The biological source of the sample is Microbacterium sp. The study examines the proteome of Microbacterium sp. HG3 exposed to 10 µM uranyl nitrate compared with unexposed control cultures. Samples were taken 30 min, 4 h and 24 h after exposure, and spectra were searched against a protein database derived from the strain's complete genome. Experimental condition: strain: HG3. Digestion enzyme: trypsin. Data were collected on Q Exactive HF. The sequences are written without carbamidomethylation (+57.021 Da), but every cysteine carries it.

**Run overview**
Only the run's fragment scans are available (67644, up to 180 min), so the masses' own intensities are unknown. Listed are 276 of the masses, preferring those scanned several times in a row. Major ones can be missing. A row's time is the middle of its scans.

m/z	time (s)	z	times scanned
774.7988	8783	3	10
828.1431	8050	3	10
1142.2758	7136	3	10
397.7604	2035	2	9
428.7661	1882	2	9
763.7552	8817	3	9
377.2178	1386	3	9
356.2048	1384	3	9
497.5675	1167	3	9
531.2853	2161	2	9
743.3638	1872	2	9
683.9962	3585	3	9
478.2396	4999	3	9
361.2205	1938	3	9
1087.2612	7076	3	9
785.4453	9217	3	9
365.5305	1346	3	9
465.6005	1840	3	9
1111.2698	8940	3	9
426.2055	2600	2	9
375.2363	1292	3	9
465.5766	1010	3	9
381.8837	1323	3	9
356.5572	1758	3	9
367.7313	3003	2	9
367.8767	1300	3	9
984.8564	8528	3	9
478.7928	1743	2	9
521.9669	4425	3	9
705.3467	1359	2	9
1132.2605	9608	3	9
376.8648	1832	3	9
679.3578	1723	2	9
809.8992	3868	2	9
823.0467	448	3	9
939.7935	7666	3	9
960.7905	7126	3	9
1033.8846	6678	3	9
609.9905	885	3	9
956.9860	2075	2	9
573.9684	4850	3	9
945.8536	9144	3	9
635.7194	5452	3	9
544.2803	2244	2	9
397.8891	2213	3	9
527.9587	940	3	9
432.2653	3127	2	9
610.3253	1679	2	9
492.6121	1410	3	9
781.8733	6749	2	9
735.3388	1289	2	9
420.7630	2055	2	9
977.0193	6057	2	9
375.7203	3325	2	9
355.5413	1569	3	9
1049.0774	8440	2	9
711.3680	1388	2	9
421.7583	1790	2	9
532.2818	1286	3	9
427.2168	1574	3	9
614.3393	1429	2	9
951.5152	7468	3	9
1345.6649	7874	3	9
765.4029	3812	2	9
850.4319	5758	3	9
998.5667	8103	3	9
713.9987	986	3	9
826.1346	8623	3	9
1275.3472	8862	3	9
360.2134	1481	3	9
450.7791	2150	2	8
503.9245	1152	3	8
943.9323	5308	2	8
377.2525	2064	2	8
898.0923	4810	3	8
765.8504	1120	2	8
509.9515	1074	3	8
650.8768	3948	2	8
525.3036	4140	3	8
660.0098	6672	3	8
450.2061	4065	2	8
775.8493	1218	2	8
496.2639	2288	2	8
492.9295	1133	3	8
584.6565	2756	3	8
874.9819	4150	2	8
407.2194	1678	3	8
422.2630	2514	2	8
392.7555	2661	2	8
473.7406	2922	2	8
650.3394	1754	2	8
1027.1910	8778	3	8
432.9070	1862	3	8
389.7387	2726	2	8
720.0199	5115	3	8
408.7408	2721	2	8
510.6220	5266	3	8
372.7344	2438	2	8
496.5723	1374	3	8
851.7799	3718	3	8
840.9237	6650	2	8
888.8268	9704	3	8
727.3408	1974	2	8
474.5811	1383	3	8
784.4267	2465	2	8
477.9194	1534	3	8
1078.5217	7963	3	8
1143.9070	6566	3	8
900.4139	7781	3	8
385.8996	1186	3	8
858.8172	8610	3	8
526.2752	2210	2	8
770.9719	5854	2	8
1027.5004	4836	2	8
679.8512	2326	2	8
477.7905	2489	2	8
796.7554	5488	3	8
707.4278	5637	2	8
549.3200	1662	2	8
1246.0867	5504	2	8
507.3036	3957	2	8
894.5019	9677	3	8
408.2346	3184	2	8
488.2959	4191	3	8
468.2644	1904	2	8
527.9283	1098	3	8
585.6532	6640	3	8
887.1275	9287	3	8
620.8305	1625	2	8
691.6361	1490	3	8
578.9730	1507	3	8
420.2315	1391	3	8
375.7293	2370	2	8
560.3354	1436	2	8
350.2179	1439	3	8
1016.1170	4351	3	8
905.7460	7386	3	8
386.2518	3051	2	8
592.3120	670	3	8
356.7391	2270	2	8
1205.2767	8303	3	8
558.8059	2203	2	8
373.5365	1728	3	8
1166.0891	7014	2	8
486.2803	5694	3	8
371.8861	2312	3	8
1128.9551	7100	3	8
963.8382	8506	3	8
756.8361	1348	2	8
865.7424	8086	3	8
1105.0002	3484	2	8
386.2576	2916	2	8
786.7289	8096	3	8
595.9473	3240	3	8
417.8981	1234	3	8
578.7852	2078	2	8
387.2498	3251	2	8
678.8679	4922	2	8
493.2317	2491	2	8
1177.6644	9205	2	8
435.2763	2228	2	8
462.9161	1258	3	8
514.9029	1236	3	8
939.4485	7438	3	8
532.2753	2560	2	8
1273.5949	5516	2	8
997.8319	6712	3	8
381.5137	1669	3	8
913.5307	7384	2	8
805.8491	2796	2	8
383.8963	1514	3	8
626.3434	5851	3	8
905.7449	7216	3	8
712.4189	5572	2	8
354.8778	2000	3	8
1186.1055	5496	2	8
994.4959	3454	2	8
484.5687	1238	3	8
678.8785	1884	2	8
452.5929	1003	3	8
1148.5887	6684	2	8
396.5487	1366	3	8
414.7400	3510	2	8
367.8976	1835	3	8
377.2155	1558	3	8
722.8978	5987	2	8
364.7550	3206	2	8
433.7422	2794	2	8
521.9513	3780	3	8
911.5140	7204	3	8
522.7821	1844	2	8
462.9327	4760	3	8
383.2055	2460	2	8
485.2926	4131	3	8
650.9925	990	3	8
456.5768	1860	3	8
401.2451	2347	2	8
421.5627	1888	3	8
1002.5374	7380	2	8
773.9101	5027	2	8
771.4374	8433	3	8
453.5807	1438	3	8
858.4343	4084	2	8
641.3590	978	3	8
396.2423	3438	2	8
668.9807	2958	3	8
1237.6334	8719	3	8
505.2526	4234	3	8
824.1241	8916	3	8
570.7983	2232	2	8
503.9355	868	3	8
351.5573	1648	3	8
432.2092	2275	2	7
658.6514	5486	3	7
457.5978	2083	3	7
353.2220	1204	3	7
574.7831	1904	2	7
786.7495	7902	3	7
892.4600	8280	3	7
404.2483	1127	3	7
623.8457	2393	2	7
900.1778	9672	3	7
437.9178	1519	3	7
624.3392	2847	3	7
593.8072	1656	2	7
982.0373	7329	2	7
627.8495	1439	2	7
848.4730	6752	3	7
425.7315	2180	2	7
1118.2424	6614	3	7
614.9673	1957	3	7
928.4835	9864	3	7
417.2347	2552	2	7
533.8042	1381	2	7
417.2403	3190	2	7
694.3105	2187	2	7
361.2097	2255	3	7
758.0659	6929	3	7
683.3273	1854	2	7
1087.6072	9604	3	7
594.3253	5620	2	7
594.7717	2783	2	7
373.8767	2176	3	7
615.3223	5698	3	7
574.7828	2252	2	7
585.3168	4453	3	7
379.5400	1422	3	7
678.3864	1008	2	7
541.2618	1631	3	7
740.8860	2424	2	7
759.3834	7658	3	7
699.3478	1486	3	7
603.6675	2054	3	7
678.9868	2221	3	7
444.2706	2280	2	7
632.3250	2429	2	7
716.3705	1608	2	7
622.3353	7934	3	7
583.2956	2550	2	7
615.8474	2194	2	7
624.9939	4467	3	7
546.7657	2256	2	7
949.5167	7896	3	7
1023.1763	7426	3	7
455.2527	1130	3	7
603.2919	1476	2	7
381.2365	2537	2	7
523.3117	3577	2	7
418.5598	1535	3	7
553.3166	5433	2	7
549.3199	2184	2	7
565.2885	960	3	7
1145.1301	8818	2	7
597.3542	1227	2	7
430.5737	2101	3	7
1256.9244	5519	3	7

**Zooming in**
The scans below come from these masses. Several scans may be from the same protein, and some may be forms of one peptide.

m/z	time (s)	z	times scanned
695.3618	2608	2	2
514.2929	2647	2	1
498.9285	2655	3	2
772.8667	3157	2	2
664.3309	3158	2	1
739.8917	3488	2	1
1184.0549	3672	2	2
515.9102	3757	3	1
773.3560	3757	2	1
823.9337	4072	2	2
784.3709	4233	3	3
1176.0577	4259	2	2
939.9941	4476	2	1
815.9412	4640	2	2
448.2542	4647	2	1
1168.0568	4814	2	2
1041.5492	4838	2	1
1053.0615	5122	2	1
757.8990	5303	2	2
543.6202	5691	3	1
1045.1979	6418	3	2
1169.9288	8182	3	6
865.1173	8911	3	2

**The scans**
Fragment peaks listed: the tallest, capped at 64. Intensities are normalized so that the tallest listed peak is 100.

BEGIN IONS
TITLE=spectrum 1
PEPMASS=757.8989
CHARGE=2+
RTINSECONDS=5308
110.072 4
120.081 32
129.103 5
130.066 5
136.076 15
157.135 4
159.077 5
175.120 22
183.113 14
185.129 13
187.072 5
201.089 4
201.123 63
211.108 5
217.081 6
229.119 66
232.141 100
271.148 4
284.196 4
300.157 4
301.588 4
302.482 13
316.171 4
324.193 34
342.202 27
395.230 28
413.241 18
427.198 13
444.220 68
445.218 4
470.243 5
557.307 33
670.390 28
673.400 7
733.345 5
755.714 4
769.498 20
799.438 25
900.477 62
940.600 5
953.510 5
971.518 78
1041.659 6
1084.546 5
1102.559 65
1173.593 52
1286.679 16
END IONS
Candidates, best first:
1. EVLAMATELLPDGR (confidence 99%)
Assignments: 157.14: LA-CO internal, 175.12: y1+, 185.13: LA internal, 201.12: a2+, 211.11: b2-H2O+, 229.12: b2+, 232.14: y2+, 284.20: VLA internal, 316.17: LAM internal, 324.19: b3-H2O+, 342.20: b3+, 395.23: b4-H2O+, 413.24: b4+, 427.20: y4-NH3+, 444.22: y4+, 557.31: y5+, 670.39: y6+, 799.44: y7+, 900.48: y8+, 953.51: y9-H2O+, 971.52: y9+, 1084.55: y10-H2O+, 1102.56: y10+, 1173.59: y11+, 1286.68: y12+

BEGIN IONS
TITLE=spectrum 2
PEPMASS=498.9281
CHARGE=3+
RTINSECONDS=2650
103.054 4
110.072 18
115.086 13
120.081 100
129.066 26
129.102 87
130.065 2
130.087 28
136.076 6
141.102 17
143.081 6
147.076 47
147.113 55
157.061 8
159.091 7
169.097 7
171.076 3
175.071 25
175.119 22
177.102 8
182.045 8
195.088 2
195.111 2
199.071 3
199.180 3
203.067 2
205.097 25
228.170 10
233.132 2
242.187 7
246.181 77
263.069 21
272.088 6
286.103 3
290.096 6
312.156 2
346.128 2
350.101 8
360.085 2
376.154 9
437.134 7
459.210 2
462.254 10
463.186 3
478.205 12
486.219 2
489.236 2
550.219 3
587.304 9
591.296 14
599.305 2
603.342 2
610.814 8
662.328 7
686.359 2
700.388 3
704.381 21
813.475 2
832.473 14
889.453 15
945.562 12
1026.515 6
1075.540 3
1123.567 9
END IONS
Candidates, best first:
1. SSDM(ox)ILKLETDVK (confidence 99%)
From: Extracellular solute-binding protein (PWF71_02390, A0AAJ5VC53, Microbacterium maritypicum)
Assignments: 129.10: y1-H2O+, 130.09: y1-NH3+, 147.08: a2+, 147.11: y1+, 157.06: b2-H2O+, 175.07: b2+, 228.17: y2-H2O+, 246.18: y2+, 272.09: b3-H2O+, 290.10: b3+, 350.10: SDM(ox) internal, 376.15: DM(ox)I internal, 437.13: b4+, 459.21: LETD internal, 462.25: y4+, 463.19: SDM(ox)I internal, 486.22: b5-CH4SO+, 489.24: DM(ox)IL internal, 550.22: b5+, 591.30: y5+, 599.31: b6-CH4SO+, 603.34: y10++, 704.38: y6+, 832.47: y7+, 945.56: y8+
Likely co-fragmented peptide: FGAPPHGGIALGMDR (3+, m/z 499.25): 175.12: y1+, 205.10: b2+, 478.21: y4+, 662.33: y6+, 889.45: y9+, 1026.52: y10+, 1123.57: y11+

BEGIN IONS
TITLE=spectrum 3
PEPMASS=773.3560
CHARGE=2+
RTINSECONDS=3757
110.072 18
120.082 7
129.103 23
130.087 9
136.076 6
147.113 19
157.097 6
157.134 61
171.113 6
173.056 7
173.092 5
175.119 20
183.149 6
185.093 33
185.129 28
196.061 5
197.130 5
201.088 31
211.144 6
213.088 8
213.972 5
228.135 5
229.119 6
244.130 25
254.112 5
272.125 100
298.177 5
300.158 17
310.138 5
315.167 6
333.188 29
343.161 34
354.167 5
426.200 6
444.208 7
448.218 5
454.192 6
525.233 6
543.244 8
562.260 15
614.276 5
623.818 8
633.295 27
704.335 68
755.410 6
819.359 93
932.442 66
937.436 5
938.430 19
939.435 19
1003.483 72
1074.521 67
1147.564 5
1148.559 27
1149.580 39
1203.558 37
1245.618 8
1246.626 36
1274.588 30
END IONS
Candidates, best first:
1. N(deam)GVAEAAIDAANDASR (confidence 98%)
From: Glucose-6-phosphate dehydrogenase assembly protein OpcA (NMQ05_08020, A0ACD4BA87, Microbacterium maritypicum)
Assignments: 129.10: GV-CO internal, 157.10: GV internal, 157.13: AI-CO internal, 171.11: VA internal, 173.06: b2+, 173.09: AE-CO internal, 175.12: y1+, 185.13: AI internal, 201.09: AE internal, 228.14: GVA internal, 229.12: ID internal, 244.13: a3+, 254.11: b3-H2O+, 272.13: b3+, 300.16: VAE internal, 315.17: a4+, 333.19: y3+, 343.16: b4+, 448.22: y4+, 454.19: b5-H2O+, 525.23: b6-H2O+, 543.24: b6+, 562.26: y5+, 614.28: b7+, 633.30: y6+, 704.34: y7+, 819.36: y8+, 932.44: y9+, 1003.48: y10+, 1074.52: y11+, 1203.56: y12+, 1274.59: y13+

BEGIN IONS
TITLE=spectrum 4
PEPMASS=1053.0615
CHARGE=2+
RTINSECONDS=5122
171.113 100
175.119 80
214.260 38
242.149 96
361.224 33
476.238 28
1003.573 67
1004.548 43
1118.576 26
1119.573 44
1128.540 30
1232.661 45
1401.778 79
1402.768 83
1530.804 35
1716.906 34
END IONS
Candidates, best first:
1. VAAFWQGLLDGKQ(deam)TLATER (confidence 80%)
From: Extracellular solute-binding protein (PWF71_02390, A0AAJ5VC53, Microbacterium maritypicum), if the peptide is right
Assignments: 171.11: b2+, 175.12: y1+, 242.15: b3+, 476.24: y4+, 1004.55: y9+, 1119.57: y10+, 1232.66: y11+, 1402.77: y13+, 1530.80: y14+, 1716.91: y15+

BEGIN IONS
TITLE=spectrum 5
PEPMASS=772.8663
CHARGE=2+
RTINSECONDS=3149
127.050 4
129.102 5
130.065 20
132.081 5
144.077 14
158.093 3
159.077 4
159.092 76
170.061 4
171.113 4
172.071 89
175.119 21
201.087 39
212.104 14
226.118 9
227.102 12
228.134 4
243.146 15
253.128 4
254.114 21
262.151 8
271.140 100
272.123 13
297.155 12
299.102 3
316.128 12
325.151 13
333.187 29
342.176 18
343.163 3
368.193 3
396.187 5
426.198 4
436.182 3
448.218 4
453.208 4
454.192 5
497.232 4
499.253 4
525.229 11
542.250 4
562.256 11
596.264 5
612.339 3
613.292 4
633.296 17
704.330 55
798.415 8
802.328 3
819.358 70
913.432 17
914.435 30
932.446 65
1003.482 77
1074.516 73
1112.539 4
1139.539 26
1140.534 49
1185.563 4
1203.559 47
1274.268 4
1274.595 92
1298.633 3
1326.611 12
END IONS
Against scan 3, the neutral mass is about 0.98 Da lighter. The peaks in common include that scan's y6+, y7+, y8+, y9+, y10+, y11+, y12+ and y13+. Moved by the same mass: that scan's b2+ to 172.07, b3+ to 271.14, b4+ to 342.18, b7+ to 613.29.
Candidates, best first:
1. NGVAEAAIDAANDASR (confidence 99%)
From: Glucose-6-phosphate dehydrogenase assembly protein OpcA (NMQ05_08020, A0ACD4BA87, Microbacterium maritypicum)
Assignments: 144.08: a2+, 158.09: y1-NH3+, 159.08: AS internal, 171.11: VA internal, 172.07: b2+, 175.12: y1+, 201.09: AE internal, 228.13: GVA internal, 243.15: a3+, 253.13: b3-H2O+, 254.11: b3-NH3+, 262.15: y2+, 271.14: b3+, 272.12: AEA internal, 325.15: b4-NH3+, 333.19: y3+, 342.18: b4+, 343.16: AEAA internal, 448.22: y4+, 453.21: b5-H2O+, 454.19: b5-NH3+, 525.23: b6-NH3+, 562.26: y5+, 596.26: b7-NH3+, 613.29: b7+, 633.30: y6+, 704.33: y7+, 802.33: y8-NH3+, 819.36: y8+, 914.44: y9-H2O+, 932.45: y9+, 1003.48: y10+, 1074.52: y11+, 1203.56: y12+, 1274.60: y13+

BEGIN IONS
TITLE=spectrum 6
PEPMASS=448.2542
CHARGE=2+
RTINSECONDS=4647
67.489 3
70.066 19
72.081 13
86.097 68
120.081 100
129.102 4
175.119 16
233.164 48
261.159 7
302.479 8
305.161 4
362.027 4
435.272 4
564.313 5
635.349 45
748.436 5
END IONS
Candidates, best first:
1. FLAELFR (confidence 99%)
From: DNA 3'-5' helicase (F6W70_05615, A0AAD3X5Q3, Microbacterium maritypicum)
Assignments: 86.10: imm L/I, 120.08: imm F, 175.12: y1+, 233.16: a2+, 261.16: b2+, 305.16: y2-NH3+, 435.27: y3+, 564.31: y4+, 635.35: y5+, 748.44: y6+

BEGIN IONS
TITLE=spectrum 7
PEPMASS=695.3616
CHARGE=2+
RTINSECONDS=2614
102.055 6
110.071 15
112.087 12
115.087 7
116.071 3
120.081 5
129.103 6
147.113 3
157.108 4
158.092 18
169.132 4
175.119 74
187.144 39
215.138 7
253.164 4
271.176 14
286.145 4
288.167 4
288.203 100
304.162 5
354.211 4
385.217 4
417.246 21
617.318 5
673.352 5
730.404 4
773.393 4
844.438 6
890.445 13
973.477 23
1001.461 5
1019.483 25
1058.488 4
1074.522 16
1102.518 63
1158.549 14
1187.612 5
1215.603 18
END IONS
Candidates, best first:
1. TLRECLAEELR (confidence 99%)
From: Glucose-6-phosphate dehydrogenase assembly protein OpcA (NMQ05_08020, A0ACD4BA87, Microbacterium maritypicum)
Assignments: 102.06: imm E, 112.09: imm R-NH3, 157.11: y1-H2O+, 158.09: y1-NH3+, 175.12: y1+, 187.14: a2+, 215.14: b2+, 271.18: y2-NH3+, 288.20: y2+, 354.21: b3-NH3+, 417.25: y3+, 617.32: y5+, 730.40: y6+, 773.39: b6+, 844.44: b7+, 890.45: y7+, 973.48: b8+, 1001.46: y8-H2O+, 1019.48: y8+, 1074.52: a9+, 1102.52: b9+, 1158.55: y9-NH3+, 1187.61: a10+, 1215.60: b10+

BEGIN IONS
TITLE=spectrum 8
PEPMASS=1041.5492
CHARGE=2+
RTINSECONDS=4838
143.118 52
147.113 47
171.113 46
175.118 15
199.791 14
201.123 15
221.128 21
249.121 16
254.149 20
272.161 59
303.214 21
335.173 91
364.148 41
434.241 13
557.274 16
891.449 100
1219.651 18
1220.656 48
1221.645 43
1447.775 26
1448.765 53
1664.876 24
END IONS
Candidates, best first: no confident match

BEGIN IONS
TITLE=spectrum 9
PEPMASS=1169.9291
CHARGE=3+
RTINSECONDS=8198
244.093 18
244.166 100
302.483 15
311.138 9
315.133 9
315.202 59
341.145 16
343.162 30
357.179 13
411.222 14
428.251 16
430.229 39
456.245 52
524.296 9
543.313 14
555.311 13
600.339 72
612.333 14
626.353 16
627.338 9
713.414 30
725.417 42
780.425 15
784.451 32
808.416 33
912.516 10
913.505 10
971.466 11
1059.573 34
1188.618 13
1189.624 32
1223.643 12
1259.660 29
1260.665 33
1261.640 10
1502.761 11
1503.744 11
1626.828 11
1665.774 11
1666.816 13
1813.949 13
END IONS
Candidates, best first:
1. VGDAIVGLPQDTGPLVYFYNEAEFQALGLDAPK (confidence 99%)
From: Extracellular solute-binding protein (PWF71_02390, A0AAJ5VC53, Microbacterium maritypicum)
Assignments: 244.09: QD internal, 244.17: y2+, 311.14: YF internal, 315.20: y3+, 341.15: PQD internal, 343.16: b4+, 357.18: GDAI internal, 428.25: a5+, 430.23: y4+, 456.25: b5+, 543.31: y5+, 555.31: b6+, 600.34: y6+, 612.33: b7+, 713.41: y7+, 725.42: b8+, 784.45: y8+, 912.52: y9+, 1059.57: y10+, 1188.62: y11+, 1223.64: b13+, 1259.66: y12+, 1260.67: y12+ isotope, 1502.76: y14+

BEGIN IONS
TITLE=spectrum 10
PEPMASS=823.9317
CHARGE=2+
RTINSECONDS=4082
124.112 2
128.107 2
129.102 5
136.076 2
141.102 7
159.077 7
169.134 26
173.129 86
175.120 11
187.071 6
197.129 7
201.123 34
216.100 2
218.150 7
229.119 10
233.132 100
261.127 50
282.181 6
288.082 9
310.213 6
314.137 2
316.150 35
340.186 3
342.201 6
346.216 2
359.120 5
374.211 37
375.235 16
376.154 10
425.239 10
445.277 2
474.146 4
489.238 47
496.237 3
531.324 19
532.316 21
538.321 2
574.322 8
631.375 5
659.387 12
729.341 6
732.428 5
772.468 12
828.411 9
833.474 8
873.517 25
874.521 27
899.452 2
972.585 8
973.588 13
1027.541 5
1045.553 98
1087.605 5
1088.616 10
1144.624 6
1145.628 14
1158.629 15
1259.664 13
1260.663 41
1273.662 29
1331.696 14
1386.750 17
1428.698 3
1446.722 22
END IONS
Candidates, best first:
1. M(ox)IIDLPDTTVSQVAK (confidence 90%)
From: Glucose-6-phosphate dehydrogenase assembly protein OpcA (NMQ05_08020, A0ACD4BA87, Microbacterium maritypicum)
Assignments: 129.10: y1-H2O+, 197.13: b2-CH4SO+, 201.12: y2-NH3+, 216.10: SQ internal, 218.15: y2+, 229.12: ID internal, 233.13: a2+, 261.13: b2+, 310.21: b3-CH4SO+, 314.14: PDT internal, 342.20: IID internal, 346.22: a3+, 374.21: b3+, 425.24: b4-CH4SO+, 445.28: y4+, 489.24: b4+, 538.32: b5-CH4SO+, 631.38: y6+, 732.43: y7+, 833.47: y8+, 1027.54: y10-H2O+, 1045.55: y10+, 1158.63: y11+, 1273.66: y12+, 1386.75: y13+

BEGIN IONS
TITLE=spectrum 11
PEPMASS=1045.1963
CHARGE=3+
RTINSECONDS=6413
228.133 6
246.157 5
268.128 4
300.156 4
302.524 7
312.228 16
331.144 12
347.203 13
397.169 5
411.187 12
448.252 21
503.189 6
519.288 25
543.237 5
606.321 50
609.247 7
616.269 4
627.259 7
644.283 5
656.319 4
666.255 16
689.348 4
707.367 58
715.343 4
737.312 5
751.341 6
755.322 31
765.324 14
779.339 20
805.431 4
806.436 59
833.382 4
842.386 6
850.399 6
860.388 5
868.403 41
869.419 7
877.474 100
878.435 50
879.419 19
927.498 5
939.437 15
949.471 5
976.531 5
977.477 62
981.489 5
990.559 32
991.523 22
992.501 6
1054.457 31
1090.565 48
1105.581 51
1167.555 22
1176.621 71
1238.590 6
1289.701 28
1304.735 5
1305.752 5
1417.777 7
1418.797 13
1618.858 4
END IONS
Candidates, best first:
1. VLVYGDCAVIPDPTSEQLADIAVTSATTAR (confidence 99%)
Assignments: 246.16: y2+, 300.16: LAD internal, 312.23: b3+, 331.14: CAV internal, 347.20: y3+, 411.19: PDPT internal, 448.25: y4+, 519.29: y5+, 606.32: y6+, 627.26: PDPTSE internal, 707.37: y7+, 806.44: y8+, 877.47: y9+, 977.48: b9+, 990.56: y10+, 1090.57: b10+, 1105.58: y11+, 1176.62: y12+, 1289.70: y13+, 1417.78: y14+

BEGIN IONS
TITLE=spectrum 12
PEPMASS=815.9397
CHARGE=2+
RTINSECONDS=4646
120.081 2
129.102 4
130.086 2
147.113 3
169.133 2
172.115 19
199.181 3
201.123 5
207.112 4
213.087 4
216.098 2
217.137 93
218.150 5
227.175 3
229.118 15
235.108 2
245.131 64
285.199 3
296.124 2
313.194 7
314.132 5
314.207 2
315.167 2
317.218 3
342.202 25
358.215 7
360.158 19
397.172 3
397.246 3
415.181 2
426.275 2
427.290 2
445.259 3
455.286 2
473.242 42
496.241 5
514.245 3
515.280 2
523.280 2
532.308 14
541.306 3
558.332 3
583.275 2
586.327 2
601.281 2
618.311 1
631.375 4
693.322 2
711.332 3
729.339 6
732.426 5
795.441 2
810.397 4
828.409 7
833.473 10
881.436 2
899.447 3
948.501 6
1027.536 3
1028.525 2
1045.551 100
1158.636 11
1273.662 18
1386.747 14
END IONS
Relative to scan 10, the neutral mass is about 15.98 Da lighter. The peaks in common include scan 10's y2+, y6+, y7+, y8+, y10+, y11+, y12+ and y13+. Shifted by that mass: that scan's b4+ to 473.24.
Candidates, best first:
1. MIIDLPDTTVSQVAK (confidence 99%)
From: Glucose-6-phosphate dehydrogenase assembly protein OpcA (NMQ05_08020, A0ACD4BA87, Microbacterium maritypicum)
Assignments: 129.10: y1-H2O+, 130.09: y1-NH3+, 147.11: y1+, 199.18: II-CO internal, 201.12: y2-NH3+, 213.09: PD internal, 216.10: SQ internal, 217.14: a2+, 218.15: y2+, 227.18: II internal, 229.12: ID internal, 245.13: b2+, 296.12: PDT-H2O internal, 314.13: PDT internal, 315.17: VSQ internal, 317.22: y3+, 342.20: IID internal, 358.22: b3+, 415.18: PDTT internal, 455.29: IIDL internal, 473.24: b4+, 515.28: y5-NH3+, 523.28: y10++, 532.31: y5+, 558.33: a5+, 586.33: b5+, 601.28: PDTTVS internal, 631.38: y6+, 732.43: y7+, 833.47: y8+, 881.44: b8-H2O+, 899.45: b8+, 948.50: y9+, 1027.54: y10-H2O+, 1028.53: y10-NH3+, 1045.55: y10+, 1158.64: y11+, 1273.66: y12+, 1386.75: y13+

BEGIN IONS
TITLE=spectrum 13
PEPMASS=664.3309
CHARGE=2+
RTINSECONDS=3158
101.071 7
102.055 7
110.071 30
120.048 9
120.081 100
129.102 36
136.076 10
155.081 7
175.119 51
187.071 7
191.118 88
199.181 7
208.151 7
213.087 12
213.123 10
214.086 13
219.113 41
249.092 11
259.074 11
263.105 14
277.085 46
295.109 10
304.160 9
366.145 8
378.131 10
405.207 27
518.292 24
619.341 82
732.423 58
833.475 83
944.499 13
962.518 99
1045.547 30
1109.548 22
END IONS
Candidates, best first:
1. AFM(ox)ETLTLTER (confidence 99%)
Assignments: 102.06: imm E, 120.08: imm F, 175.12: y1+, 191.12: a2+, 219.11: b2+, 249.09: M(ox)E-CO internal, 259.07: M(ox)E-H2O internal, 277.09: M(ox)E internal, 295.11: FM(ox) internal, 304.16: y2+, 366.15: b3+, 378.13: M(ox)ET internal, 405.21: y3+, 518.29: y4+, 619.34: y5+, 732.42: y6+, 833.48: y7+, 944.50: y8-H2O+, 962.52: y8+, 1045.55: y9-CH4SO+, 1109.55: y9+

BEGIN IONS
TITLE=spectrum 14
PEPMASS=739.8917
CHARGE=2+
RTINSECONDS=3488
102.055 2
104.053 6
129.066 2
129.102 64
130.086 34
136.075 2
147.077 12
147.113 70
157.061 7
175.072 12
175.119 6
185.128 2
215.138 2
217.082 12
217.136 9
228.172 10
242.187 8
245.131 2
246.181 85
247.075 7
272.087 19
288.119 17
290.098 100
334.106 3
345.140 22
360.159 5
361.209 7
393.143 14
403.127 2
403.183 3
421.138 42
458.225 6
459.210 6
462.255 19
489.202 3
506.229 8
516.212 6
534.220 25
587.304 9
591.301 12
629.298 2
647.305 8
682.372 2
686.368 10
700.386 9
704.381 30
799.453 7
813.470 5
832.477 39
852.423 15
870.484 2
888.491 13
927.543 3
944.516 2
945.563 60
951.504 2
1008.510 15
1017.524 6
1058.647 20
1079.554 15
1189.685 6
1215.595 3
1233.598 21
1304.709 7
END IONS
Compared with scan 2, this peptide measures about 15.99 Da lighter. Shared peaks include scan 2's b3+, y1+, y2+, y4+, y5+, y6+, y7+ and y8+. Moved by the same mass: scan 2's b4+ to 421.14, b5+ to 534.22.
Candidates, best first:
1. SSDMILKLETDVK (confidence 99%)
From: Extracellular solute-binding protein (PWF71_02390, A0AAJ5VC53, Microbacterium maritypicum)
Assignments: 102.06: imm E, 104.05: imm M, 129.10: y1-H2O+, 130.09: y1-NH3+, 147.08: a2+, 147.11: y1+, 157.06: b2-H2O+, 175.07: b2+, 217.14: MI-CO internal, 228.17: y2-H2O+, 242.19: LK internal, 245.13: MI internal, 246.18: y2+, 247.08: DM internal, 272.09: b3-H2O+, 290.10: b3+, 334.11: SDM internal, 360.16: DMI internal, 361.21: y3+, 393.14: a4+, 403.13: b4-H2O+, 421.14: b4+, 459.21: LETD internal, 462.26: y4+, 506.23: a5+, 516.21: b5-H2O+, 534.22: b5+, 591.30: y5+, 629.30: b6-H2O+, 647.31: b6+, 686.37: y6-H2O+, 704.38: y6+, 832.48: y7+, 870.48: b8-H2O+, 888.49: b8+, 927.54: y8-H2O+, 945.56: y8+, 1017.52: b9+, 1058.65: y9+, 1189.69: y10+, 1215.60: b11-H2O+, 1233.60: b11+, 1304.71: y11+
Likely co-fragmented peptide: TDAIAGVGAYASEVR (2+, m/z 740.37): 175.12: y1+, 217.08: b2+, 288.12: b3+, 852.42: y8+, 1008.51: y10+, 1079.55: y11+

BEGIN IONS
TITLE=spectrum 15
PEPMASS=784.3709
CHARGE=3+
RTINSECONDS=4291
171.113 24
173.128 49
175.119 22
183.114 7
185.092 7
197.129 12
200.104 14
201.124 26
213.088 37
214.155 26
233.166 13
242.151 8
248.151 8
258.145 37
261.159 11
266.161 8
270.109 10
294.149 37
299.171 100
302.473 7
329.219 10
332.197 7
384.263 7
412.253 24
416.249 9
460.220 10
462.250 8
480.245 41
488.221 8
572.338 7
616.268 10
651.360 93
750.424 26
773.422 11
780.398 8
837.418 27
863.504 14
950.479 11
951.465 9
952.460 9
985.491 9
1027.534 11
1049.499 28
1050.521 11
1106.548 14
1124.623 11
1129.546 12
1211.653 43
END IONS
Candidates, best first:
1. VAQLPDFGAGAMSGPDGGSGVSVM(ox)K (confidence 90%)
From: Extracellular solute-binding protein (PWF71_02390, A0AAJ5VC53, Microbacterium maritypicum)
Assignments: 171.11: b2+, 200.10: AGA internal, 270.11: GPD internal, 294.15: y2+, 299.17: b3+, 329.22: y3-CH4SO+, 384.26: a4+, 412.25: b4+, 416.25: y4-CH4SO+, 480.25: y4+, 572.34: y6-CH4SO+, 780.40: y8+, 837.42: y9+, 985.49: y11-CH4SO+, 1027.53: b11+, 1049.50: y11+, 1129.55: y13-CH4SO+
Likely co-fragmented peptide: SIGVSNFLVPHLER (2+, m/z 784.43): 175.12: y1+, 201.12: b2+, 258.15: b3+, 651.36: y5+, 750.42: y6+, 1124.62: y9+, 1211.65: y10+

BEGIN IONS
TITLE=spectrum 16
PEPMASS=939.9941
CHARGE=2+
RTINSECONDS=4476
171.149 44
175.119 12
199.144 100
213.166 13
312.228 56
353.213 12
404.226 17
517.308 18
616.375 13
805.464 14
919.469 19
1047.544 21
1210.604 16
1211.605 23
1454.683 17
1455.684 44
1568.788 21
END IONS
Candidates, best first:
1. VVLLDEYQDTSVIQTR (confidence 99%)
From: DNA 3'-5' helicase (F6W70_05615, A0AAD3X5Q3, Microbacterium maritypicum)
Assignments: 171.15: a2+, 175.12: y1+, 199.14: b2+, 312.23: b3+, 404.23: y3+, 517.31: y4+, 616.38: y5+, 919.47: y8+, 1047.54: y9+, 1210.60: y10+, 1211.61: y10+ isotope, 1454.68: y12+

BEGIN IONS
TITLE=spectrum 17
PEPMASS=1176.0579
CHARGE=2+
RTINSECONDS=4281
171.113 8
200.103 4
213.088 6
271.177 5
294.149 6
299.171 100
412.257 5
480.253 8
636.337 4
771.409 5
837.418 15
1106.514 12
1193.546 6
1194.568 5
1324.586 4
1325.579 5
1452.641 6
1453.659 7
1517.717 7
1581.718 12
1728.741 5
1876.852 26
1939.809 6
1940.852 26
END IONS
Same neutral mass as scan 15, at another charge and at about the same time. Recurring here: that scan's b2+, b3+, b4+, y2+, y4+ and y9+.
Candidates, best first:
1. VAQLPDFGAGAMSGPDGGSGVSVM(ox)K (confidence 99%)
From: Extracellular solute-binding protein (PWF71_02390, A0AAJ5VC53, Microbacterium maritypicum)
Assignments: 171.11: b2+, 200.10: AQ internal, 213.09: PD internal, 271.18: a3+, 294.15: y2+, 299.17: b3+, 412.26: b4+, 480.25: y4+, 636.34: y6+, 771.41: b7+, 837.42: y9+, 1106.51: y12+, 1193.55: y13+, 1324.59: y14+, 1325.58: y14+ isotope, 1452.64: y16+, 1940.85: b22-H2O+

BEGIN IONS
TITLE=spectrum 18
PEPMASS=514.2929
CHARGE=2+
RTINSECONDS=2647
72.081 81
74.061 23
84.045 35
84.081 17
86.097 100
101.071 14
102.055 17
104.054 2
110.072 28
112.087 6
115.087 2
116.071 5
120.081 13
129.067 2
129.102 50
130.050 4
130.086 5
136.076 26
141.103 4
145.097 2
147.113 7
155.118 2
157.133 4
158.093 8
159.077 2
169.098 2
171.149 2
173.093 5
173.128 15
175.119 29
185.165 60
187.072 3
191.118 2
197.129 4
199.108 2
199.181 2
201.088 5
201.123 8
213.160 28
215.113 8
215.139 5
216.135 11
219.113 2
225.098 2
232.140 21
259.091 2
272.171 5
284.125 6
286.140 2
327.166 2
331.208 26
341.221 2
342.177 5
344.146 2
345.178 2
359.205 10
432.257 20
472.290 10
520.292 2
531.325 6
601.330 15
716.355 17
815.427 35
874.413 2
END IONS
Candidates, best first:
1. LVVDELPSR (confidence 99%)
From: DNA 3'-5' helicase (F6W70_05615, A0AAD3X5Q3, Microbacterium maritypicum)
Assignments: 72.08: imm V, 84.05: imm E-H2O, 86.10: imm L/I, 102.06: imm E, 112.09: imm R-NH3, 158.09: y1-NH3+, 175.12: y1+, 185.17: a2+, 213.16: b2+, 342.18: y3-NH3+, 344.15: VDE internal, 359.21: y3+, 472.29: y4+, 601.33: y5+, 716.36: y6+, 815.43: y7+

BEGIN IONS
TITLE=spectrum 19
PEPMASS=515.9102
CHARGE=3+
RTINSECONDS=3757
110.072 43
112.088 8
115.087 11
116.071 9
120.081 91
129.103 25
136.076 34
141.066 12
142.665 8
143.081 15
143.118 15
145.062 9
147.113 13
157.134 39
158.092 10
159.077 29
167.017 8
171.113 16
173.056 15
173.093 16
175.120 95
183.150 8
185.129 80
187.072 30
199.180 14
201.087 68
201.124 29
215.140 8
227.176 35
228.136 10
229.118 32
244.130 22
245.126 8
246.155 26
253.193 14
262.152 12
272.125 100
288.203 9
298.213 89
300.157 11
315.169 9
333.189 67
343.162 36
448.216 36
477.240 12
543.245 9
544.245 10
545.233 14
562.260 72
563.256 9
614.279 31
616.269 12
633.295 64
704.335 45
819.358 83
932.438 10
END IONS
The same neutral mass as scan 3, at another charge and at about the same time. Shared peaks include that scan's y1+, y3+, y4+, y5+, y6+, y7+, y8+ and y9+.
Candidates, best first:
1. N(deam)GVAEAAIDAANDASR (confidence 98%)
From: Glucose-6-phosphate dehydrogenase assembly protein OpcA (NMQ05_08020, A0ACD4BA87, Microbacterium maritypicum)
Assignments: 112.09: imm R-NH3, 115.09: AA-CO internal, 141.07: AS-H2O internal, 143.08: AA internal, 143.12: VA-CO internal, 145.06: a2+, 157.13: AI-CO internal, 158.09: y1-NH3+, 159.08: AS internal, 171.11: VA internal, 173.06: b2+, 173.09: AE-CO internal, 175.12: y1+, 185.13: AI internal, 187.07: DA internal, 201.09: AE internal, 201.12: ID-CO internal, 228.14: GVA internal, 229.12: ID internal, 244.13: a3+, 245.13: y2-NH3+, 262.15: y2+, 272.13: b3+, 300.16: VAE internal, 315.17: a4+, 333.19: y3+, 343.16: b4+, 448.22: y4+, 543.25: b6+, 544.25: y5-H2O+, 545.23: y5-NH3+, 562.26: y5+, 614.28: b7+, 616.27: y6-NH3+, 633.30: y6+, 704.34: y7+, 819.36: y8+, 932.44: y9+

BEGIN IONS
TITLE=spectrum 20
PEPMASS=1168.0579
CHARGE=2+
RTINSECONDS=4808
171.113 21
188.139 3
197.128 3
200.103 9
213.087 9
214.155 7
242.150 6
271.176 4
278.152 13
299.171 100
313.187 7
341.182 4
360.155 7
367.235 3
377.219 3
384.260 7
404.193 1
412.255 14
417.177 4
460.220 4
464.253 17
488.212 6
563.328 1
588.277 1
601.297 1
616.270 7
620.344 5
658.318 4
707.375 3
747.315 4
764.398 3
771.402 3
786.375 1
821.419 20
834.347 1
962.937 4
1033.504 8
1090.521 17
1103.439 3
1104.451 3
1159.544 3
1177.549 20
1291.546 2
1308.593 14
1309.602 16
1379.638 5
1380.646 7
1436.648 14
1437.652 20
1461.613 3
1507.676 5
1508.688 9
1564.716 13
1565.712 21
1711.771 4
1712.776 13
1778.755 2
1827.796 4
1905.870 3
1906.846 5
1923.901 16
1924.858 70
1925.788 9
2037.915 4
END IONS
Compared with scan 15, this peptide measures about 15.99 Da lighter. Shared peaks include that scan's b2+, b3+ and b4+. Shifted by that mass: that scan's y2+ to 278.15, y4+ to 464.25, y8+ to 764.40, y9+ to 821.42, y11+ to 1033.50.
Candidates, best first:
1. VAQLPDFGAGAMSGPDGGSGVSVMK (confidence 99%)
From: Extracellular solute-binding protein (PWF71_02390, A0AAJ5VC53, Microbacterium maritypicum)
Assignments: 171.11: b2+, 200.10: AQ internal, 213.09: PD internal, 214.16: QL-CO internal, 242.15: QL internal, 271.18: a3+, 278.15: y2+, 299.17: b3+, 313.19: AQL internal, 360.16: PDF internal, 377.22: y3+, 384.26: a4+, 412.26: b4+, 417.18: PDFG internal, 464.25: y4+, 488.21: PDFGA internal, 563.33: y5+, 620.34: y6+, 707.38: y7+, 764.40: y8+, 771.40: b7+, 821.42: y9+, 1033.50: y11+, 1090.52: y12+, 1159.54: precursor-NH3++, 1177.55: y13+, 1308.59: y14+, 1309.60: y14+ isotope, 1379.64: y15+, 1380.65: y15+ isotope, 1436.65: y16+, 1437.65: y16+ isotope, 1507.68: y17+, 1508.69: y17+ isotope, 1564.72: y18+, 1565.71: y18+ isotope, 1711.77: y19+, 1906.85: y21-NH3+

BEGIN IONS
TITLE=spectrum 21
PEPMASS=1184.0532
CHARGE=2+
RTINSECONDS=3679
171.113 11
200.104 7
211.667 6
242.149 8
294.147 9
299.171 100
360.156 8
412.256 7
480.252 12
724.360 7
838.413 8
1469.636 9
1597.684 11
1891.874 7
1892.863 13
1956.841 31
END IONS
Compared with scan 17, the neutral mass is about 15.99 Da heavier. The peaks in common include scan 17's b2+, b3+, b4+, y2+ and y4+.
Candidates, best first:
1. VAQLPDFGAGAM(ox)SGPDGGSGVSVM(ox)K (confidence 60%)
From: Extracellular solute-binding protein (PWF71_02390, A0AAJ5VC53, Microbacterium maritypicum), if the peptide is right
Assignments: 171.11: b2+, 200.10: AQ internal, 242.15: QL internal, 294.15: y2+, 299.17: b3+, 360.16: PDF internal, 412.26: b4+, 480.25: y4+

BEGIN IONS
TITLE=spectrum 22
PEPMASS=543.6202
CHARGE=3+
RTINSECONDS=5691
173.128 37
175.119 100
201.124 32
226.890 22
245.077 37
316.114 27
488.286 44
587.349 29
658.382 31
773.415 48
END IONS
Candidates, best first:
1. GADEAVSIIDAVDVVR (confidence 90%)
From: DNA 3'-5' helicase (F6W70_05615, A0AAD3X5Q3, Microbacterium maritypicum)
Assignments: 173.13: SI-CO internal, 175.12: y1+, 201.12: SI internal, 245.08: DE internal, 316.11: ADE internal, 488.29: y4+, 587.35: y5+, 658.38: y6+, 773.42: y7+

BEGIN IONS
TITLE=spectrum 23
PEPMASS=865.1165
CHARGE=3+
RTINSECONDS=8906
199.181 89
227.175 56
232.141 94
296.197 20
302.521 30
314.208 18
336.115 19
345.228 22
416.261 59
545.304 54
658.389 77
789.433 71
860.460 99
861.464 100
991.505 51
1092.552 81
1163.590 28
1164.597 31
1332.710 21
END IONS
Candidates, best first:
1. LISLGDYVLNGGEVATMAMIEAIGR (confidence 99%)
From: tRNA (guanine-N(1)-)-methyltransferase (trmD, A0A4Y4B5X7, Microbacterium maritypicum)
Assignments: 199.18: a2+, 227.18: b2+, 232.14: y2+, 296.20: b3-H2O+, 314.21: b3+, 345.23: y3+, 416.26: y4+, 545.30: y5+, 658.39: y6+, 789.43: y7+, 860.46: y8+, 861.46: b8+, 991.51: y9+, 1092.55: y10+, 1163.59: y11+, 1164.60: y11+ isotope

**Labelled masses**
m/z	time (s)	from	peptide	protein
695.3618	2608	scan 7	TLRECLAEELR	Glucose-6-phosphate dehydrogenase assembly protein OpcA (A0ACD4BA87)
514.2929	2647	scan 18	LVVDELPSR	DNA 3'-5' helicase (A0AAD3X5Q3)
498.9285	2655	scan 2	SSDM(ox)ILKLETDVK	Extracellular solute-binding protein (A0AAJ5VC53)
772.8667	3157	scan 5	NGVAEAAIDAANDASR	Glucose-6-phosphate dehydrogenase assembly protein OpcA (A0ACD4BA87)
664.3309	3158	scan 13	AFM(ox)ETLTLTER	-
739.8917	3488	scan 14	SSDMILKLETDVK	Extracellular solute-binding protein (A0AAJ5VC53)
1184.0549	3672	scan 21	VAQLPDFGAGAM(ox)SGPDGGSGVSVM(ox)K (uncertain)	Extracellular solute-binding protein (A0AAJ5VC53), if the peptide is right
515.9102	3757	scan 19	N(deam)GVAEAAIDAANDASR	Glucose-6-phosphate dehydrogenase assembly protein OpcA (A0ACD4BA87)
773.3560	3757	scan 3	N(deam)GVAEAAIDAANDASR	Glucose-6-phosphate dehydrogenase assembly protein OpcA (A0ACD4BA87)
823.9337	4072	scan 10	M(ox)IIDLPDTTVSQVAK	Glucose-6-phosphate dehydrogenase assembly protein OpcA (A0ACD4BA87)
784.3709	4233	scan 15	VAQLPDFGAGAMSGPDGGSGVSVM(ox)K	Extracellular solute-binding protein (A0AAJ5VC53)
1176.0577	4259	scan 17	VAQLPDFGAGAMSGPDGGSGVSVM(ox)K	Extracellular solute-binding protein (A0AAJ5VC53)
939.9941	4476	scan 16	VVLLDEYQDTSVIQTR	DNA 3'-5' helicase (A0AAD3X5Q3)
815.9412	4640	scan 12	MIIDLPDTTVSQVAK	Glucose-6-phosphate dehydrogenase assembly protein OpcA (A0ACD4BA87)
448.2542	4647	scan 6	FLAELFR	DNA 3'-5' helicase (A0AAD3X5Q3)
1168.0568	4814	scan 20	VAQLPDFGAGAMSGPDGGSGVSVMK	Extracellular solute-binding protein (A0AAJ5VC53)
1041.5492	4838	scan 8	unlabelled	-
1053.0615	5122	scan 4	VAAFWQGLLDGKQ(deam)TLATER (uncertain)	Extracellular solute-binding protein (A0AAJ5VC53), if the peptide is right
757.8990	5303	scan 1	EVLAMATELLPDGR	-
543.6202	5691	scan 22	GADEAVSIIDAVDVVR	DNA 3'-5' helicase (A0AAD3X5Q3)
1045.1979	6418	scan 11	VLVYGDCAVIPDPTSEQLADIAVTSATTAR	-
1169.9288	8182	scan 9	VGDAIVGLPQDTGPLVYFYNEAEFQALGLDAPK	Extracellular solute-binding protein (A0AAJ5VC53)
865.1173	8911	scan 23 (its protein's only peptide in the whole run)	LISLGDYVLNGGEVATMAMIEAIGR	trmD (rests on one peptide)

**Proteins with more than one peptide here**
- Scans 2, 9, 14, 15, 17 and 20: 3 peptides of Extracellular solute-binding protein (PWF71_02390, A0AAJ5VC53, Microbacterium maritypicum). These scans cover residues 84-96, 144-176 and 298-322 of its 437 residues. Scans 4 and 21 may belong here too.
- Scans 3, 5, 7, 10, 12 and 19: 3 peptides of Glucose-6-phosphate dehydrogenase assembly protein OpcA (NMQ05_08020, A0ACD4BA87, Microbacterium maritypicum). These scans cover residues 1-15, 41-56 and 275-285 of its 311 residues.
- Scans 6, 16, 18 and 22: 4 peptides of DNA 3'-5' helicase (F6W70_05615, A0AAD3X5Q3, Microbacterium maritypicum). These scans cover residues 326-348, 581-596 and 735-743 of its 1173 residues.